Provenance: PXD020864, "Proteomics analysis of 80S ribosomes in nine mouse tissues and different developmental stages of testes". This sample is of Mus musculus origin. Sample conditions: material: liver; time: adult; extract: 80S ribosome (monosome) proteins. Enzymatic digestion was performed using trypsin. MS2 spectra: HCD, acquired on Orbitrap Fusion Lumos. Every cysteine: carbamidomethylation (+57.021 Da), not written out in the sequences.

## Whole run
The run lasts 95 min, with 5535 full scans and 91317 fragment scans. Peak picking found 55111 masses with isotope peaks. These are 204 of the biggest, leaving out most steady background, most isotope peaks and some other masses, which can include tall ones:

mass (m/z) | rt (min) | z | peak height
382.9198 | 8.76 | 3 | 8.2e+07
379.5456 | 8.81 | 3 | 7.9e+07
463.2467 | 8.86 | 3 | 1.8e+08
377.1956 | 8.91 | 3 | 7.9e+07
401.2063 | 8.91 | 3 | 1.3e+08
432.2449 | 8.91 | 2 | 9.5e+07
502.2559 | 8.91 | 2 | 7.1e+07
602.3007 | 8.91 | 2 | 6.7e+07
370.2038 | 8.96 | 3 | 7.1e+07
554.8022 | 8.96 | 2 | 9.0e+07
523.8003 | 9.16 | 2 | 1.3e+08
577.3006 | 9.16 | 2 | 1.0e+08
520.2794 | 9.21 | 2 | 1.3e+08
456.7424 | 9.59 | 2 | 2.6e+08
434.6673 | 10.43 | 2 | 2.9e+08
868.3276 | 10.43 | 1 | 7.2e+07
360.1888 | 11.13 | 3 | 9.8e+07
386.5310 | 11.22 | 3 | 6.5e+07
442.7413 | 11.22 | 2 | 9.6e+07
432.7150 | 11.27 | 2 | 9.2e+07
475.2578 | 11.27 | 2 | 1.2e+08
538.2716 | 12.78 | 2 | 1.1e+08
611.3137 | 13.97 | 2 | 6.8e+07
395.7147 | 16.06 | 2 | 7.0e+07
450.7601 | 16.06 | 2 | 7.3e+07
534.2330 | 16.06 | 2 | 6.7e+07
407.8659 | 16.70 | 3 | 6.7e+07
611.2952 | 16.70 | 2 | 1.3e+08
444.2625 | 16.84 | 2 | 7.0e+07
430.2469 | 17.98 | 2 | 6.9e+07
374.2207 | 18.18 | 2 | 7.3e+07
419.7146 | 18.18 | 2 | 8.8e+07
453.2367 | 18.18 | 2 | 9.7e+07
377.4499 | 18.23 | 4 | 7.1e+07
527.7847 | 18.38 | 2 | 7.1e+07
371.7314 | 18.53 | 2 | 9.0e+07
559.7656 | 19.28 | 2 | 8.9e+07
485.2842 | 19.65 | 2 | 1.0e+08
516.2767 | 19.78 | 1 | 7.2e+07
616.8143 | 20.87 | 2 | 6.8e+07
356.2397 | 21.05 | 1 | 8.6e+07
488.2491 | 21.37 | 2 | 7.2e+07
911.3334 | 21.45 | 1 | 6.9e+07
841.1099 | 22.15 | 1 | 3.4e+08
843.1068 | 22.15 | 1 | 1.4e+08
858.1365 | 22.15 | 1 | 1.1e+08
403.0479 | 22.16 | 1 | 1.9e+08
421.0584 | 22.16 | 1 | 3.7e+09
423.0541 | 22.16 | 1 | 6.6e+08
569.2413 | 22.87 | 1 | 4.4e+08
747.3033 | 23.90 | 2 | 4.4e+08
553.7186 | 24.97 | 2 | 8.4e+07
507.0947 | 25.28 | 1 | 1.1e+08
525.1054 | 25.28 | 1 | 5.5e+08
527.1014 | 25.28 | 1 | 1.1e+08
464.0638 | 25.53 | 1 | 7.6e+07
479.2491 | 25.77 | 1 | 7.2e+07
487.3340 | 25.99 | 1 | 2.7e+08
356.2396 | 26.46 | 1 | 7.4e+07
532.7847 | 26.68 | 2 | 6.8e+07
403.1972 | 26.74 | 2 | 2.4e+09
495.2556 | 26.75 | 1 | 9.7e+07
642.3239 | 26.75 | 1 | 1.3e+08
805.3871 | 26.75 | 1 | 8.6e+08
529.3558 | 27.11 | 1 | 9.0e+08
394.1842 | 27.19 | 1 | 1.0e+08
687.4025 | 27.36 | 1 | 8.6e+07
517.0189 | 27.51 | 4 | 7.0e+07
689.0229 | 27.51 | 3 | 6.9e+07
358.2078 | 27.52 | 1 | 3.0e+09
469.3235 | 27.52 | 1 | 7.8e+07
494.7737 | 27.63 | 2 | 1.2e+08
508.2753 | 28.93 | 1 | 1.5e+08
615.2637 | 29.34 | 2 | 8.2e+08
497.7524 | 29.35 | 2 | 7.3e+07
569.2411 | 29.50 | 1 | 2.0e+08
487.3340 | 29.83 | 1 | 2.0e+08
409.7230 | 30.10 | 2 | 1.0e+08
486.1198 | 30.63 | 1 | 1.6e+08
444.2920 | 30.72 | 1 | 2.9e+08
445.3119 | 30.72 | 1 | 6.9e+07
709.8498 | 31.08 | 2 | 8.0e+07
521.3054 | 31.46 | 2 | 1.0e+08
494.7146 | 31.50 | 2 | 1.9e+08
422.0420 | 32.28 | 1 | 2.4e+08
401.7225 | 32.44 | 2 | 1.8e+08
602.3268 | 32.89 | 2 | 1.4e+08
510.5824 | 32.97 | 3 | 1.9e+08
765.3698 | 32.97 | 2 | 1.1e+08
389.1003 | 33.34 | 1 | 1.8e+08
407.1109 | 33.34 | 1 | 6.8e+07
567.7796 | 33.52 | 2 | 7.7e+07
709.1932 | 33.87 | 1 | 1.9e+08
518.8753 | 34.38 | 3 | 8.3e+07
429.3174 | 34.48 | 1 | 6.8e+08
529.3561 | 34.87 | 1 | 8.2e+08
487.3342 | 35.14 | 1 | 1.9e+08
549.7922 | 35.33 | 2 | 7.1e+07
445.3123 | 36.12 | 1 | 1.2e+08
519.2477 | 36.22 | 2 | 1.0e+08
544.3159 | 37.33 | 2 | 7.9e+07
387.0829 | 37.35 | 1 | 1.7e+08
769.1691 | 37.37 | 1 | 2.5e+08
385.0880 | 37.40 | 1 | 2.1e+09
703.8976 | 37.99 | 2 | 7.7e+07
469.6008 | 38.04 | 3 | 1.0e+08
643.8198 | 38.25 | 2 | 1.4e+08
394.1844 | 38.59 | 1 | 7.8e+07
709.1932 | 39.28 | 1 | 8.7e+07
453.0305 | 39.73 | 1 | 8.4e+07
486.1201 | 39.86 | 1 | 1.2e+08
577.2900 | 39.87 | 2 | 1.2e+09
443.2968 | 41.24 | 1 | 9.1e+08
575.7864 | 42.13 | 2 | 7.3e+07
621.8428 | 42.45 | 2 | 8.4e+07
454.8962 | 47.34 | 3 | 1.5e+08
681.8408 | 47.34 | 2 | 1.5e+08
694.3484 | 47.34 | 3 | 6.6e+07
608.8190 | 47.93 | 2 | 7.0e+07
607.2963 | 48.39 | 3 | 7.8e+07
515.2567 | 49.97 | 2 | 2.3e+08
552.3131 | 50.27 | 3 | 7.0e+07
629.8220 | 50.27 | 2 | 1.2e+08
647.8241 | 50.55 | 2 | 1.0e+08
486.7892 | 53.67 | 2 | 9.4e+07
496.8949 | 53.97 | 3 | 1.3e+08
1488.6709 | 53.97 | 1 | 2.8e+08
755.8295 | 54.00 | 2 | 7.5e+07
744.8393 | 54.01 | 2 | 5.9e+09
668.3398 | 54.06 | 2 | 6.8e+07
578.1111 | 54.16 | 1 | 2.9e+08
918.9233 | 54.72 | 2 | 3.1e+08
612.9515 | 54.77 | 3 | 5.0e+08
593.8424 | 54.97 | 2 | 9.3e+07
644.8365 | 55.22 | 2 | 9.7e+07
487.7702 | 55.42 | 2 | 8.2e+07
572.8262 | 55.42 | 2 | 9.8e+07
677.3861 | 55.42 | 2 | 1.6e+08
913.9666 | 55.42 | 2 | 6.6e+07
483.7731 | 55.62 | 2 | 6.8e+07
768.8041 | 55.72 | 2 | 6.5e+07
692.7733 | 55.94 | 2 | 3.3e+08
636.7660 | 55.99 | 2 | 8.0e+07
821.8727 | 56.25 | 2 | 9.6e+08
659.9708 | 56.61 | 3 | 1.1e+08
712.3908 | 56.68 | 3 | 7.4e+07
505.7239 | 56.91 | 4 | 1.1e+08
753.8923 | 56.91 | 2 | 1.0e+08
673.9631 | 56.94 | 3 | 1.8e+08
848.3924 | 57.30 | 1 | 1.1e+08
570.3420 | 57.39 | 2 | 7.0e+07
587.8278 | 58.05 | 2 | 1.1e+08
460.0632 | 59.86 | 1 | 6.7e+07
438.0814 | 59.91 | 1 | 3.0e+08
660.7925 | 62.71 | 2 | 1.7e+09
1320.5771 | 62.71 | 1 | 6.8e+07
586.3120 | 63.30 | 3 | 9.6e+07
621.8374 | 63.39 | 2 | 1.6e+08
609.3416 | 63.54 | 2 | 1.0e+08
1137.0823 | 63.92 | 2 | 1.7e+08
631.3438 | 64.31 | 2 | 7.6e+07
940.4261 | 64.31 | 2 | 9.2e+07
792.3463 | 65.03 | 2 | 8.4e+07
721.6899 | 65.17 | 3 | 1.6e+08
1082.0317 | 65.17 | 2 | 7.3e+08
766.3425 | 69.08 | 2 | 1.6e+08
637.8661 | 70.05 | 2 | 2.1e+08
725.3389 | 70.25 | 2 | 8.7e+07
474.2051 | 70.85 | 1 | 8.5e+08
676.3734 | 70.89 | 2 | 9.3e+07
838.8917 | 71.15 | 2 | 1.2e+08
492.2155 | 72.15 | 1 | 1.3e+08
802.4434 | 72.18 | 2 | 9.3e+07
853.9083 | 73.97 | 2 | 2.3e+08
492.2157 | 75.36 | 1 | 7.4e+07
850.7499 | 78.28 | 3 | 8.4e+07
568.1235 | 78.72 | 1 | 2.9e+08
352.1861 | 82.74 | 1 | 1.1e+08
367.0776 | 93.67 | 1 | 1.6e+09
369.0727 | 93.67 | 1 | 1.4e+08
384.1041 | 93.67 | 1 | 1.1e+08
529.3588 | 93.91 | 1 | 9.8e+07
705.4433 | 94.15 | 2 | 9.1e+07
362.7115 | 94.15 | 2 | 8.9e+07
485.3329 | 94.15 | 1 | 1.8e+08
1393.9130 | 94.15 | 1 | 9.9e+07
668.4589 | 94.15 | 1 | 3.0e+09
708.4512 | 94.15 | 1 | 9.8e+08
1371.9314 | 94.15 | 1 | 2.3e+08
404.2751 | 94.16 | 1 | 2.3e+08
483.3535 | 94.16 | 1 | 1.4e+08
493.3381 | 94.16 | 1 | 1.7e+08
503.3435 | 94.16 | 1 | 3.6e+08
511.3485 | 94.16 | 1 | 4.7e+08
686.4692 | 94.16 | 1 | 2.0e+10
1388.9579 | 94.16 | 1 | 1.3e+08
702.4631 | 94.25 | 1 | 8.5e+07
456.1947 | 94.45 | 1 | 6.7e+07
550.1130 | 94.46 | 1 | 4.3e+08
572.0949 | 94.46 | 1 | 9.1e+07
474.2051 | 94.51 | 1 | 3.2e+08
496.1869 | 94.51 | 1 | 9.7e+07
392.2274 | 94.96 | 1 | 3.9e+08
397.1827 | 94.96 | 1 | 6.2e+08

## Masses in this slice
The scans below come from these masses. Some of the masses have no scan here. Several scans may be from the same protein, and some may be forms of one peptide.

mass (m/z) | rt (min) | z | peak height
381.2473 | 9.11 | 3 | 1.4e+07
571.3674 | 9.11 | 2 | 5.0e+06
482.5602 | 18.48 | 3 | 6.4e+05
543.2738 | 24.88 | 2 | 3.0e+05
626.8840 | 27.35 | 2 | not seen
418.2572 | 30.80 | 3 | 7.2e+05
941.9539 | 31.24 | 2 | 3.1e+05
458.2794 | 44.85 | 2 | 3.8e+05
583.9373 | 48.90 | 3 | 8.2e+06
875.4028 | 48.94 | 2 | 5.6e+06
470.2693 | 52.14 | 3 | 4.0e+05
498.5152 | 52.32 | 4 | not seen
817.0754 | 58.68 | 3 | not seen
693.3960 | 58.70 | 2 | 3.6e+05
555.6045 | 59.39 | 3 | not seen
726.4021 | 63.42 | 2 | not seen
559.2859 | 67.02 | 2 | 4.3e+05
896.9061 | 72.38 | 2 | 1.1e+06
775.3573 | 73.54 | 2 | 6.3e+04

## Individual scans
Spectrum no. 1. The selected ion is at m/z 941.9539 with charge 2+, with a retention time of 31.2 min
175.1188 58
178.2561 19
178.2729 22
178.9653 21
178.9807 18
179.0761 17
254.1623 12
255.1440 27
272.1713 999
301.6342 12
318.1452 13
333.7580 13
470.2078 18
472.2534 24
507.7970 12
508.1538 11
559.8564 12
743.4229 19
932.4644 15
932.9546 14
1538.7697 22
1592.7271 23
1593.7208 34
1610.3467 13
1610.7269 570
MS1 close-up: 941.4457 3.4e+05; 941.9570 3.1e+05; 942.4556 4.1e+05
Plausible peptides: no reliable match

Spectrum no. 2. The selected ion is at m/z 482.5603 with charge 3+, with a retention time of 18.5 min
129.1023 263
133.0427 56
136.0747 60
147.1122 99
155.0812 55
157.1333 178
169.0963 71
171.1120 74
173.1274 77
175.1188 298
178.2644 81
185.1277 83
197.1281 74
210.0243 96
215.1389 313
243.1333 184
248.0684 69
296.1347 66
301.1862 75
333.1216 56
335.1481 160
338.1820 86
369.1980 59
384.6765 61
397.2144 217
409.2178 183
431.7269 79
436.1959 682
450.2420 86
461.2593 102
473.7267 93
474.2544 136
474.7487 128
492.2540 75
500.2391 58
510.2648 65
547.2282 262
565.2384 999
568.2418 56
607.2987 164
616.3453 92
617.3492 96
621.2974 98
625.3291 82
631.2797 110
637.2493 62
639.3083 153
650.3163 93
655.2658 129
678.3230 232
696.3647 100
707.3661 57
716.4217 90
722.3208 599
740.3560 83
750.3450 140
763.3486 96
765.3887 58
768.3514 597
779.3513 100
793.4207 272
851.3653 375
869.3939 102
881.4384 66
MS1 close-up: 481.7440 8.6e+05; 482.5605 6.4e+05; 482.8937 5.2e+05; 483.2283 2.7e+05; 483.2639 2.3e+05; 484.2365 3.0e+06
Plausible peptides:
1) ISHATEELETCR (very high, 99%)
Peak annotations:
133.04 → immonium C(cam)
173.13 → a2
175.12 → y1
215.14 → internal EL-CO
243.13 → internal EL
296.13 → internal SHA
335.15 → y2
338.18 → b3
384.68 → b7 2+
409.22 → b4
436.20 → y3
492.25 → b5-H2O
510.26 → b5
547.23 → y4-H2O
565.24 → y4
621.30 → b6-H2O
639.31 → b6
678.32 → y5
740.36 → a7
750.35 → b7-H2O
768.35 → b7
881.44 → b8

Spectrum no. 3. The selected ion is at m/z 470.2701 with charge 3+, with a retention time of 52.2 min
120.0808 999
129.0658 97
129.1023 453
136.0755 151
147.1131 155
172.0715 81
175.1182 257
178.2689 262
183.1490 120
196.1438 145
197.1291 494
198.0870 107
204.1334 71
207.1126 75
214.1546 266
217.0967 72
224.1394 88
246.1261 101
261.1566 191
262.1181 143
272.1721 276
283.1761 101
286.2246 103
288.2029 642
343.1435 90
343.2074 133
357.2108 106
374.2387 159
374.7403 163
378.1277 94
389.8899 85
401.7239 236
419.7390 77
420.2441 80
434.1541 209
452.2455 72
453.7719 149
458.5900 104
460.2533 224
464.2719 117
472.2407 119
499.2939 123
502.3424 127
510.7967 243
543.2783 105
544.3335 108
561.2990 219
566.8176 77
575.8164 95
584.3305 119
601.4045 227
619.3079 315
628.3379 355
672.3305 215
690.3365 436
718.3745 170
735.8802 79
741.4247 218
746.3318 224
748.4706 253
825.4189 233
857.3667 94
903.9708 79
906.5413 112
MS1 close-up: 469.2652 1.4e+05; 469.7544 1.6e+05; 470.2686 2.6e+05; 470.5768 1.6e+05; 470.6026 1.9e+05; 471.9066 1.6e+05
Plausible peptides:
1) QIFNGTFVKLNK (very high, 99%)
Peak annotations:
120.08 → immonium F
129.10 → y1-H2O
147.11 → y1
214.15 → a2
224.14 → b2-H2O
261.16 → y2
357.21 → y3-NH3
374.24 → y3
374.74 → y6 2+
389.89 → y10 3+
453.77 → y8 2+
464.27 → parent-H2O 3+
510.80 → y9 2+
575.82 → y10-NH3 2+
584.33 → y10 2+
601.40 → y5
748.47 → y6
906.54 → y8
Likely also present: KLDDFVETGDIR [z=3] - y1 175.12, y2 288.20, y4 460.25, b4 472.24, y5 561.30, b5 619.31, b6 718.37

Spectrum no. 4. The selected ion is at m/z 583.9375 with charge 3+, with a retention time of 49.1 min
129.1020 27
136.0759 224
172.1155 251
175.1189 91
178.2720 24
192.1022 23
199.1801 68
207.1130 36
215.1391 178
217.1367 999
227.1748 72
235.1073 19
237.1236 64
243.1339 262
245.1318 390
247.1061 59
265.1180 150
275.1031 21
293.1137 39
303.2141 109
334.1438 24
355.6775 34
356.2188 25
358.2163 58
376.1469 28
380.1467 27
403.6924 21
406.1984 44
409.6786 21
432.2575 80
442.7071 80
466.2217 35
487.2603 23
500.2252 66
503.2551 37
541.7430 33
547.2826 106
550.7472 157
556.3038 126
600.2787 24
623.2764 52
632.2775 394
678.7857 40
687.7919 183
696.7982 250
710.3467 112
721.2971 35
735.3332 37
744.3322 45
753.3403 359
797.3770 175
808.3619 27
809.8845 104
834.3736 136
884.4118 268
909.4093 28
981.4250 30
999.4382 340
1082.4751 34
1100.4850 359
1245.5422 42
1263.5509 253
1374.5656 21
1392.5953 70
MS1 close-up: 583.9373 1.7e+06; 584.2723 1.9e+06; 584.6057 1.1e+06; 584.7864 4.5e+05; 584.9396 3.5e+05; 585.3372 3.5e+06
Plausible peptides:
1) MLLEYTDSSYDEKR (very high, 99%)
Peak annotations:
136.08 → immonium Y
175.12 → y1
199.18 → internal LL-CO
215.14 → internal LE-CO
217.14 → a2
227.17 → internal LL
237.12 → internal YT-CO
243.13 → internal LE
245.13 → b2
247.11 → internal YT-H2O
265.12 → internal YT
275.10 → internal EY-H2O
293.11 → internal EY
303.21 → y2
355.68 → y5 2+
356.22 → internal LLE
358.22 → b3
380.15 → internal YTD
406.20 → internal LEY
432.26 → y3
442.71 → y7 2+
487.26 → b4
500.23 → y8 2+
541.74 → y9-H2O 2+
547.28 → y4
550.75 → y9 2+
623.28 → y10-H2O 2+
632.28 → y10 2+
687.79 → y11-H2O 2+
696.80 → y11 2+
710.35 → y5
744.33 → y12-H2O 2+
753.34 → y12 2+
797.38 → y6
809.88 → y13 2+
884.41 → y7
981.43 → y8-H2O
999.44 → y8
1082.48 → y9-H2O
1100.49 → y9
1245.54 → y10-H2O
1263.55 → y10
1392.60 → y11

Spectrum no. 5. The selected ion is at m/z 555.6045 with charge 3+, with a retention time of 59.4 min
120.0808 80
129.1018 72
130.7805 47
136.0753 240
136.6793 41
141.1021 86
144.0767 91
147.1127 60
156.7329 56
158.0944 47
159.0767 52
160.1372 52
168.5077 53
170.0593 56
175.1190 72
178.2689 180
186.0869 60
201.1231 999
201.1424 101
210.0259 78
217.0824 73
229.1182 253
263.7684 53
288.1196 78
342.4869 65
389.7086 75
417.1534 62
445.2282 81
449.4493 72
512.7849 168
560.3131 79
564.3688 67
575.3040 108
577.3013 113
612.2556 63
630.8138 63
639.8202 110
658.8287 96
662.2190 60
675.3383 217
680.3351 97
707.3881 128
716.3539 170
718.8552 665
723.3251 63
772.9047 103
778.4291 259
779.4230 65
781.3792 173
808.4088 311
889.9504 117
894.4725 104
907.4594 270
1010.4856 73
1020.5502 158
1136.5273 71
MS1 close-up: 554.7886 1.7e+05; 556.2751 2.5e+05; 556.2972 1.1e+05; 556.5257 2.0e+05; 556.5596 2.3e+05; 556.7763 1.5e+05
Plausible peptides:
1) DLSAEELEAFQKER (high, 90%)
Peak annotations:
120.08 → immonium F
158.09 → y1-NH3
159.08 → internal SA
175.12 → y1
201.12 → a2
229.12 → b2
288.12 → internal SAE
389.71 → y6 2+
445.23 → y7-H2O 2+
560.31 → y4
575.30 → y9 2+
630.81 → y10-H2O 2+
639.82 → y10 2+
675.34 → y11 2+
707.39 → y5
718.86 → y12 2+
778.43 → y6
907.46 → y7
1020.55 → y8

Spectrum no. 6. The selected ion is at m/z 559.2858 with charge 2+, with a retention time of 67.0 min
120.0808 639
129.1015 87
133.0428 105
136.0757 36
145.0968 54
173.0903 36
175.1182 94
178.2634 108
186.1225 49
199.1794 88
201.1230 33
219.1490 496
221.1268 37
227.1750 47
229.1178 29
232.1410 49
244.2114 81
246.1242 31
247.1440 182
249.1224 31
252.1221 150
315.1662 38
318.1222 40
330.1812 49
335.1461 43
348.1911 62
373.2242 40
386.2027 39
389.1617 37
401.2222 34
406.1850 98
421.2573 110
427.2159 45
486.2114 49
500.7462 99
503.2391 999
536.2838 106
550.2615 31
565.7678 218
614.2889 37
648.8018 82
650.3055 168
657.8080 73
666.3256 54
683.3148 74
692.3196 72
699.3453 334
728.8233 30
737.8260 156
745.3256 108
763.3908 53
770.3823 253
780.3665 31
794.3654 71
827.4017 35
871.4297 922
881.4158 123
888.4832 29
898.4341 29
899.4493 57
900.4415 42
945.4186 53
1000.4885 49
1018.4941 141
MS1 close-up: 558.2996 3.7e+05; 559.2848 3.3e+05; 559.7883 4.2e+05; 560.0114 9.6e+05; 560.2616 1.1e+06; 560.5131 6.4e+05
Plausible peptides:
1) VFTAYDVFR (very high, 99%)
Peak annotations:
120.08 → immonium F
136.08 → immonium Y
145.10 → internal TA-CO
173.09 → internal TA
175.12 → y1
219.15 → a2
221.13 → internal FT-CO
247.14 → b2
249.12 → internal FT
330.18 → b3-H2O
348.19 → b3
401.22 → b4-H2O
421.26 → y3
427.22 → y7-H2O 2+
500.75 → y8-H2O 2+
536.28 → y4
699.35 → y5
770.38 → y6
871.43 → y7
1000.49 → y8-H2O
1018.49 → y8

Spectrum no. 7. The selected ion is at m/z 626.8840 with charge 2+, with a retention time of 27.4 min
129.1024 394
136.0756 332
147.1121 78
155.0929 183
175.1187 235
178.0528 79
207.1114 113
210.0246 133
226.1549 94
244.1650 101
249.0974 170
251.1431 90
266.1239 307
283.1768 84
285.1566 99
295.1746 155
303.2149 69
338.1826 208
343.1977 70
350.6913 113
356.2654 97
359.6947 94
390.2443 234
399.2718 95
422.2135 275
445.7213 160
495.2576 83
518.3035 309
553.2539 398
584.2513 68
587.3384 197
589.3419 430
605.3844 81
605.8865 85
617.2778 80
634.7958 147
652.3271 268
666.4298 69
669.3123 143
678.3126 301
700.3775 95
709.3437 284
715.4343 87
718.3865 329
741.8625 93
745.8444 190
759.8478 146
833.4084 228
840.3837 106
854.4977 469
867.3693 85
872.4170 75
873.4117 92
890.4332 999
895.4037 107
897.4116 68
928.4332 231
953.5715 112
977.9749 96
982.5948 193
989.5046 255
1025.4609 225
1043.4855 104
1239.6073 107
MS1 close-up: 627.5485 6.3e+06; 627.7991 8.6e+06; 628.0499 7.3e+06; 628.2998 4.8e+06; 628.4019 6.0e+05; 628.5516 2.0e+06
Plausible peptides:
1) K(carb)KVPAVPETLK (very low, 30%)
2) KK(carb)VPAVPETLK (very low, 10%)
Peak annotations for the leading candidate:
129.10 → y1-H2O
147.11 → y1
283.18 → b2-NH3
399.27 → b3
587.34 → y5
666.43 → b6
854.50 → y8
953.57 → y9

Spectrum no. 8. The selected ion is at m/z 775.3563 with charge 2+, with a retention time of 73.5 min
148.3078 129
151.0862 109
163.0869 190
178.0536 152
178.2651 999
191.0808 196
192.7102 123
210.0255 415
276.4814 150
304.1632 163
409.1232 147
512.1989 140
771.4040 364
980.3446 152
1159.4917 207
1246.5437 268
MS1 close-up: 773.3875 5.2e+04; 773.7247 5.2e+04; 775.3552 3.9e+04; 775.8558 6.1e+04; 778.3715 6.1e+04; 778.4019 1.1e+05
Plausible peptides:
1) (carb)-FLSNCNPEQLER (low, 40%)
Peak annotations:
163.09 → a1
191.08 → b1
304.16 → b2
771.40 → y6
1246.54 → b10

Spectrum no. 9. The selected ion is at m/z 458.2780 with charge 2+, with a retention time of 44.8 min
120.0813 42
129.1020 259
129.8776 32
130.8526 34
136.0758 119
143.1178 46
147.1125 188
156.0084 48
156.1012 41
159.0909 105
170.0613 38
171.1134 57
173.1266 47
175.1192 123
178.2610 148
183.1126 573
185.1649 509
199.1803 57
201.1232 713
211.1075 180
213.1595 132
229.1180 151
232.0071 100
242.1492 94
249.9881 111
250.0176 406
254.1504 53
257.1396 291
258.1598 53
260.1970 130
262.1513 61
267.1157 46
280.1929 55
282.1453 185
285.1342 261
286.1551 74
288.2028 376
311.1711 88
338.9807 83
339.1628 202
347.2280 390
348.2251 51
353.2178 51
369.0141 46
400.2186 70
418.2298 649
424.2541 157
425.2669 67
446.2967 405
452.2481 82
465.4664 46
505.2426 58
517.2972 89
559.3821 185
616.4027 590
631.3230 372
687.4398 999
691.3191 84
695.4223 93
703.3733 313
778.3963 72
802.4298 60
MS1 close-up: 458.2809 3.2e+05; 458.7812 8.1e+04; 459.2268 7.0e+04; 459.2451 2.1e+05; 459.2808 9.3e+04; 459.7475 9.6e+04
Plausible peptides:
1) EVAGLVSLK (very high, 99%)
Peak annotations:
129.10 → y1-H2O
147.11 → y1
201.12 → a2
211.11 → b2-H2O
229.12 → b2
242.15 → internal AGL
260.20 → y2
280.19 → y5 2+
282.15 → b3-H2O
339.16 → b4-H2O
347.23 → y3
446.30 → y4
452.25 → b5-H2O
559.38 → y5
616.40 → y6
687.44 → y7

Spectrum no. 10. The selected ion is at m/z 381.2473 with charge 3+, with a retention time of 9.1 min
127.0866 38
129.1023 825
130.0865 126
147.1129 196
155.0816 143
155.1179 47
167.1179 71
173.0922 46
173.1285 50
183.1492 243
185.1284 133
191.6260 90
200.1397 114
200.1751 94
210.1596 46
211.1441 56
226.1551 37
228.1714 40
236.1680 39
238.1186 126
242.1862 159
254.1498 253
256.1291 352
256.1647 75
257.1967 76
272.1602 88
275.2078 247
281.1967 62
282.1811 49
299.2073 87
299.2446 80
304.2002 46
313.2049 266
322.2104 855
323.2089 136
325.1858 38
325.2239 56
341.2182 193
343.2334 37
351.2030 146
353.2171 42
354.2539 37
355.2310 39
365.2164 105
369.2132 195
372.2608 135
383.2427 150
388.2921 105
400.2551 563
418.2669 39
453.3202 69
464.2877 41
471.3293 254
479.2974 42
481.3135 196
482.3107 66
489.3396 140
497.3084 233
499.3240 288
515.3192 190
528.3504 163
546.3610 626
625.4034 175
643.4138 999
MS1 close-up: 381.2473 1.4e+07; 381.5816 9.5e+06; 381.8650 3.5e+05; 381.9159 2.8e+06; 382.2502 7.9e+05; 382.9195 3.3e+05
Plausible peptides:
1) KVATVPGTLKK (very high, 99%)
Peak annotations:
127.09 → internal PG-CO
129.10 → y1-H2O
130.09 → y1-NH3
147.11 → y1
155.08 → internal PG
173.09 → internal AT
191.63 → b4-H2O 2+
200.18 → a2
210.16 → b2-H2O
211.14 → b2-NH3
228.17 → b2
236.17 → y4-H2O 2+
238.12 → internal PGT-H2O
242.19 → internal LK
254.15 → internal VPG
256.13 → internal PGT
257.20 → y2-H2O
272.16 → internal VAT
275.21 → y2
281.20 → b3-H2O
282.18 → b3-NH3
299.21 → b3
313.20 → y6-H2O 2+
322.21 → y6 2+
325.22 → internal TLK-H2O
343.23 → internal TLK
369.21 → b8-NH3 2+
372.26 → a4
388.29 → y3
400.26 → b4
471.33 → y4-H2O
481.31 → b5-H2O
489.34 → y4
497.31 → internal PGTLK
499.32 → b5
528.35 → y5-H2O
546.36 → y5
625.40 → y6-H2O
643.41 → y6

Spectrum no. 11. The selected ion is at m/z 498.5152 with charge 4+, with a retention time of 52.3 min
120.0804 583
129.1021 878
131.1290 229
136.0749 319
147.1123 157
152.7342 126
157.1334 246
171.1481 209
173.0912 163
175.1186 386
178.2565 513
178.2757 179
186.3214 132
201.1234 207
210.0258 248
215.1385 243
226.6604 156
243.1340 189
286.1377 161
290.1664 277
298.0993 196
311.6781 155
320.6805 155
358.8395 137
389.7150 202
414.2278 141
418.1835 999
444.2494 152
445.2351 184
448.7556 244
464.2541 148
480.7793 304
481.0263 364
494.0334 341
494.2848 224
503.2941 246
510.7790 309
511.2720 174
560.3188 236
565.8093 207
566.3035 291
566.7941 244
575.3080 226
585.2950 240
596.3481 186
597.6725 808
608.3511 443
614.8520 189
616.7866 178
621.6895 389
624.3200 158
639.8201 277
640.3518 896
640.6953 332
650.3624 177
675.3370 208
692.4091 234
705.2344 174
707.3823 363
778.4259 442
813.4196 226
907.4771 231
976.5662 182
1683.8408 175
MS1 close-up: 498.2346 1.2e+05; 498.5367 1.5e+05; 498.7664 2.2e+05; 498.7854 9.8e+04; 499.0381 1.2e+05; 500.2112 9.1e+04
Compared with scan 5, the neutral mass is about 326.24 Da heavier. The peaks in common include that scan's y4, y5, y6, y6 2+, y7, y9 2+, y10 2+ and y11 2+.
Plausible peptides:
1) VVKDLSAEELEAFQKER (very high, 99%)
Peak annotations:
120.08 → immonium F
171.15 → a2
175.12 → y1
389.72 → y6 2+
444.25 → internal KDLS
445.24 → y7-H2O 2+
510.78 → y8 2+
560.32 → y4
566.30 → y9-H2O 2+
566.79 → y9-NH3 2+
575.31 → y9 2+
639.82 → y10 2+
675.34 → y11 2+
707.38 → y5
778.43 → y6
907.48 → y7

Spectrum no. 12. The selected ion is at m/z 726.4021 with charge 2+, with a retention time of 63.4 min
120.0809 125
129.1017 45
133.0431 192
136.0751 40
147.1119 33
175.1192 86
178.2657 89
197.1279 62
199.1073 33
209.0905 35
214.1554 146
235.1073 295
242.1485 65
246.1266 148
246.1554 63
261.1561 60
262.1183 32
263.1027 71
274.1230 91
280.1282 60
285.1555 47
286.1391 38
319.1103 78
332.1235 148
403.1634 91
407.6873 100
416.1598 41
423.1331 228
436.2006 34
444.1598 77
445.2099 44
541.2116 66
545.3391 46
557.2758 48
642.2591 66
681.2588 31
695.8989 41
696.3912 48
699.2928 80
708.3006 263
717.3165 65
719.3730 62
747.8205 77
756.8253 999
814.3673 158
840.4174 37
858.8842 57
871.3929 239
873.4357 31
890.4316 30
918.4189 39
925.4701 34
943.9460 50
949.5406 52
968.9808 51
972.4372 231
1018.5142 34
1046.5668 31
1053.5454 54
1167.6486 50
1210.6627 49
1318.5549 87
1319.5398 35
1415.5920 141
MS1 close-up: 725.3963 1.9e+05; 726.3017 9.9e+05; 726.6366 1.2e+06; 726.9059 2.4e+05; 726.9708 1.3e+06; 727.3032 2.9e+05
Plausible peptides:
1) QIFNGTFVK(carb)LNK (low, 40%)
Peak annotations:
120.08 → immonium F
129.10 → y1-H2O
147.11 → y1
214.16 → a2
242.15 → b2
261.16 → y2
545.34 → y4
890.43 → b8-NH3
949.54 → y8
1046.57 → y9-NH3
1210.66 → y10

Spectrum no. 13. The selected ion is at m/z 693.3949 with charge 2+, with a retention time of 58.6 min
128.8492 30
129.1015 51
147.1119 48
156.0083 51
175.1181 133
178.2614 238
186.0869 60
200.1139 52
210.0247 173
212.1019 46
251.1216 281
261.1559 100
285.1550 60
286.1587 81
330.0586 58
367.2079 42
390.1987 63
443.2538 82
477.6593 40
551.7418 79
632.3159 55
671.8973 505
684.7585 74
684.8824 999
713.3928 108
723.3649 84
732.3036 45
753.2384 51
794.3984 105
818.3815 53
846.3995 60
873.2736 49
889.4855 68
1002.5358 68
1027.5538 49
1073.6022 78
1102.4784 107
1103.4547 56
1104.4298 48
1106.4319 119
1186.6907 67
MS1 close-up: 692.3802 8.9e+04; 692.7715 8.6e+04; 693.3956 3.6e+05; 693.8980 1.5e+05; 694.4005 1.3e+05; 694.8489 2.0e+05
Plausible peptides:
1) (carb)-RIALTDNSLIAR (high, 85%)
Peak annotations:
175.12 → y1
200.11 → b1
367.21 → b3-NH3
684.88 → parent-NH3 2+
713.39 → b6
889.49 → y8
1027.55 → b9
1073.60 → y10
1186.69 → y11

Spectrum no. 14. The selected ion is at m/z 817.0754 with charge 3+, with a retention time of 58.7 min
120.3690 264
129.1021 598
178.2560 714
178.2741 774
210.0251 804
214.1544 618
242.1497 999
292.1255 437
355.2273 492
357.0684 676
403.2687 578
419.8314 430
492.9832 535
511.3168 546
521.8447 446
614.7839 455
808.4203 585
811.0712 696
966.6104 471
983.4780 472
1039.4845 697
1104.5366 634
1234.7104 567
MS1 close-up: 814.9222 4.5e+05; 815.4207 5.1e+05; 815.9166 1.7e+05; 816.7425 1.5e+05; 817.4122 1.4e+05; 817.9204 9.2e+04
Plausible peptides:
1) QLLQETEMMKEQVNDLDKQK with an M+1 precursor (low, 60%)
Peak annotations:
129.10 → y1-H2O
214.15 → a2
242.15 → b2
355.23 → b3
403.27 → y3
811.07 → parent-NH3 3+
983.48 → y16 2+

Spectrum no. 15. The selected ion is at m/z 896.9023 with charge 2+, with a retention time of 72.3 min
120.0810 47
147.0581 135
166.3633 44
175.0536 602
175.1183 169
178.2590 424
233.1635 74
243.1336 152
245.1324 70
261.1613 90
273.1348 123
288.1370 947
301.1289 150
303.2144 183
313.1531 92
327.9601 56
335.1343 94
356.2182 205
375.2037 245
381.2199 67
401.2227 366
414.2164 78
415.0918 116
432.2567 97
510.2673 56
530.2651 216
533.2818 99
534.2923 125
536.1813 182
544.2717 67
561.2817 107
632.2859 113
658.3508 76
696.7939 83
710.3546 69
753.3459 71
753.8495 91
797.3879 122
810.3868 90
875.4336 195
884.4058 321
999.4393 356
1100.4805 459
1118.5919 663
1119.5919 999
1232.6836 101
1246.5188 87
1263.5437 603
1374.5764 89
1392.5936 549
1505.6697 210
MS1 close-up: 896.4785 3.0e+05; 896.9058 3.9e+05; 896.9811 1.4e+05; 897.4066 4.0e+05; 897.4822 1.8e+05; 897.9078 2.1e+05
Compared with scan 4, this peptide measures about 43.00 Da heavier. The peaks in common include that scan's y7, y8, y9, y10, y10 2+, y11, y11 2+ and y12 2+. Moved by the same mass: that scan's b2 to 288.14, b3 to 401.22, b4 to 530.27.
Plausible peptides:
1) (carb)-MLLEYTDSSYDEKR (high, 90%)
Peak annotations:
147.06 → a1
175.05 → b1
175.12 → y1
243.13 → internal LE
288.14 → b2
303.21 → y2
356.22 → internal LLE
401.22 → b3
432.26 → y3
530.27 → b4
632.29 → y10 2+
696.79 → y11 2+
710.35 → y5
753.35 → y12 2+
753.85 → y12 2+ isotope
797.39 → y6
884.41 → y7
999.44 → y8
1100.48 → y9
1246.52 → b10
1263.54 → y10
1374.58 → y11-H2O
1392.59 → y11
1505.67 → y12

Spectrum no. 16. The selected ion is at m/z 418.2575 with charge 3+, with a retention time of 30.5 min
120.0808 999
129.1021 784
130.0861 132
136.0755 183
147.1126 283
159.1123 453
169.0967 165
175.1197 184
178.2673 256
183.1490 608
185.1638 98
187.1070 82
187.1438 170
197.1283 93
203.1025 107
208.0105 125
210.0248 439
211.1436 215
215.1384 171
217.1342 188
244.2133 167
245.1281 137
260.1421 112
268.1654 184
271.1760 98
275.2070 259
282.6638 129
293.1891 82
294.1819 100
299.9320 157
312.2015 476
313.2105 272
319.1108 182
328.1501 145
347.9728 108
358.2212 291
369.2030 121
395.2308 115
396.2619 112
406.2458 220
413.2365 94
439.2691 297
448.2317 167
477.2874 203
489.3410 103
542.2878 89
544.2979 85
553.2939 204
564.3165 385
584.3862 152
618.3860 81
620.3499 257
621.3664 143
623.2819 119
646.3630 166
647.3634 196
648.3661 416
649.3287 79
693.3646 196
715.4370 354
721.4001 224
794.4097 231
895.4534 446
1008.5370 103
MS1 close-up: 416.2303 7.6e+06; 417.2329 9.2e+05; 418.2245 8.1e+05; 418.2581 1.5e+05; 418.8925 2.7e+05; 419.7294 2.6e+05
Plausible peptides:
1) K(carb)VPAVPETLKK (low, 40%)
Peak annotations:
129.10 → y1-H2O
130.09 → y1-NH3
147.11 → y1
271.18 → b2
275.21 → y2
358.22 → y6 2+
439.27 → b4
489.34 → y4
618.39 → y5
715.44 → y6

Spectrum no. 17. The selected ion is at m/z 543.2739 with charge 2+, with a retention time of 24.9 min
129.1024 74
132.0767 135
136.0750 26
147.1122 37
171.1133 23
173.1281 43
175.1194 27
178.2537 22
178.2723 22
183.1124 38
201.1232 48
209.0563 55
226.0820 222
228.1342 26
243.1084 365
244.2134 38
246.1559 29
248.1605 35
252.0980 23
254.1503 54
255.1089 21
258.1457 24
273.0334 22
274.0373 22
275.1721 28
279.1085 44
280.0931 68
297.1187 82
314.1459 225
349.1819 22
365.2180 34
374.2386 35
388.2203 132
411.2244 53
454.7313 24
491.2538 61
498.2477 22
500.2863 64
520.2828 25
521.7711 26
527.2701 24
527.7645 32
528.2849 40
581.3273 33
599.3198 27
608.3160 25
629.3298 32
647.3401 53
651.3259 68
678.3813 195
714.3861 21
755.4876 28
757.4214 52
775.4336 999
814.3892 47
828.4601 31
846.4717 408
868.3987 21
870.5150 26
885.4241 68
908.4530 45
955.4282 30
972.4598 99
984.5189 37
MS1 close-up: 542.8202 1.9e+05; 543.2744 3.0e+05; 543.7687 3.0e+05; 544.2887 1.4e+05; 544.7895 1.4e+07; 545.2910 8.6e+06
Plausible peptides:
1) ISAYMK(carb)SSR (low, 40%)
Peak annotations:
136.08 → immonium Y
173.13 → a2
175.12 → y1
183.11 → b2-H2O
201.12 → b2
254.15 → b3-H2O
349.18 → y3
520.28 → y4
651.33 → y5
814.39 → y6
868.40 → y7-NH3
885.42 → y7
955.43 → y8-NH3
972.46 → y8

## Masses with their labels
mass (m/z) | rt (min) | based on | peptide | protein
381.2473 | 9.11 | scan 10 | KVATVPGTLKK | Rpl7
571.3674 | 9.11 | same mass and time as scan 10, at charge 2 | KVATVPGTLKK | Rpl7
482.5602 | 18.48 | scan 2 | ISHATEELETCR | Mia2
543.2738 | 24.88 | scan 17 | ISAYMK(carb)SSR (only a guess) | Gstm1 (or a close relative), if the peptide is right
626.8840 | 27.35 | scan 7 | K(carb)KVPAVPETLK (only a guess) | Rpl7, if the peptide is right
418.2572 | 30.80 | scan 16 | K(carb)VPAVPETLKK (only a guess) | Rpl7, if the peptide is right
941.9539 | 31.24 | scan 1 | unknown | -
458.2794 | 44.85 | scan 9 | EVAGLVSLK | Mrpl11
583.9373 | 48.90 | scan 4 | MLLEYTDSSYDEKR | Gstm1
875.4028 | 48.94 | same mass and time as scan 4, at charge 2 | MLLEYTDSSYDEKR | Gstm1
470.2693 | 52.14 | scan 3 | QIFNGTFVKLNK | Rpl7
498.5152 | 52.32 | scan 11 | VVKDLSAEELEAFQKER | Mrpl11
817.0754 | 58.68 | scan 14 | QLLQETEMMKEQVNDLDKQK with an M+1 precursor (uncertain) | Mia2, if the peptide is right
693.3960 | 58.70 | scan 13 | (carb)-RIALTDNSLIAR | Rpl7
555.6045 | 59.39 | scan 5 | DLSAEELEAFQKER | Mrpl11
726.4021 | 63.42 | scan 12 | QIFNGTFVK(carb)LNK (only a guess) | Rpl7, if the peptide is right
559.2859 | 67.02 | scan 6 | VFTAYDVFR | Ttpa
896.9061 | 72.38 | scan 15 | (carb)-MLLEYTDSSYDEKR | Gstm1
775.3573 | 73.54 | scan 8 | (carb)-FLSNCNPEQLER (only a guess) | Dap3, if the peptide is right

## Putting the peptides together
- Scans 3, 10 and 13: 3 peptides of Large ribosomal subunit protein uL30 (Rpl7, P14148). These scans cover residues 10-20, 138-149 and 188-199 of its 270 residues. Scans 7, 12 and 16 may belong here too.
- Scans 5, 9 and 11: 3 peptides of Large ribosomal subunit protein uL11m (Mrpl11, Q9CQF0). These scans cover residues 107-115 and 155-171 of its 192 residues.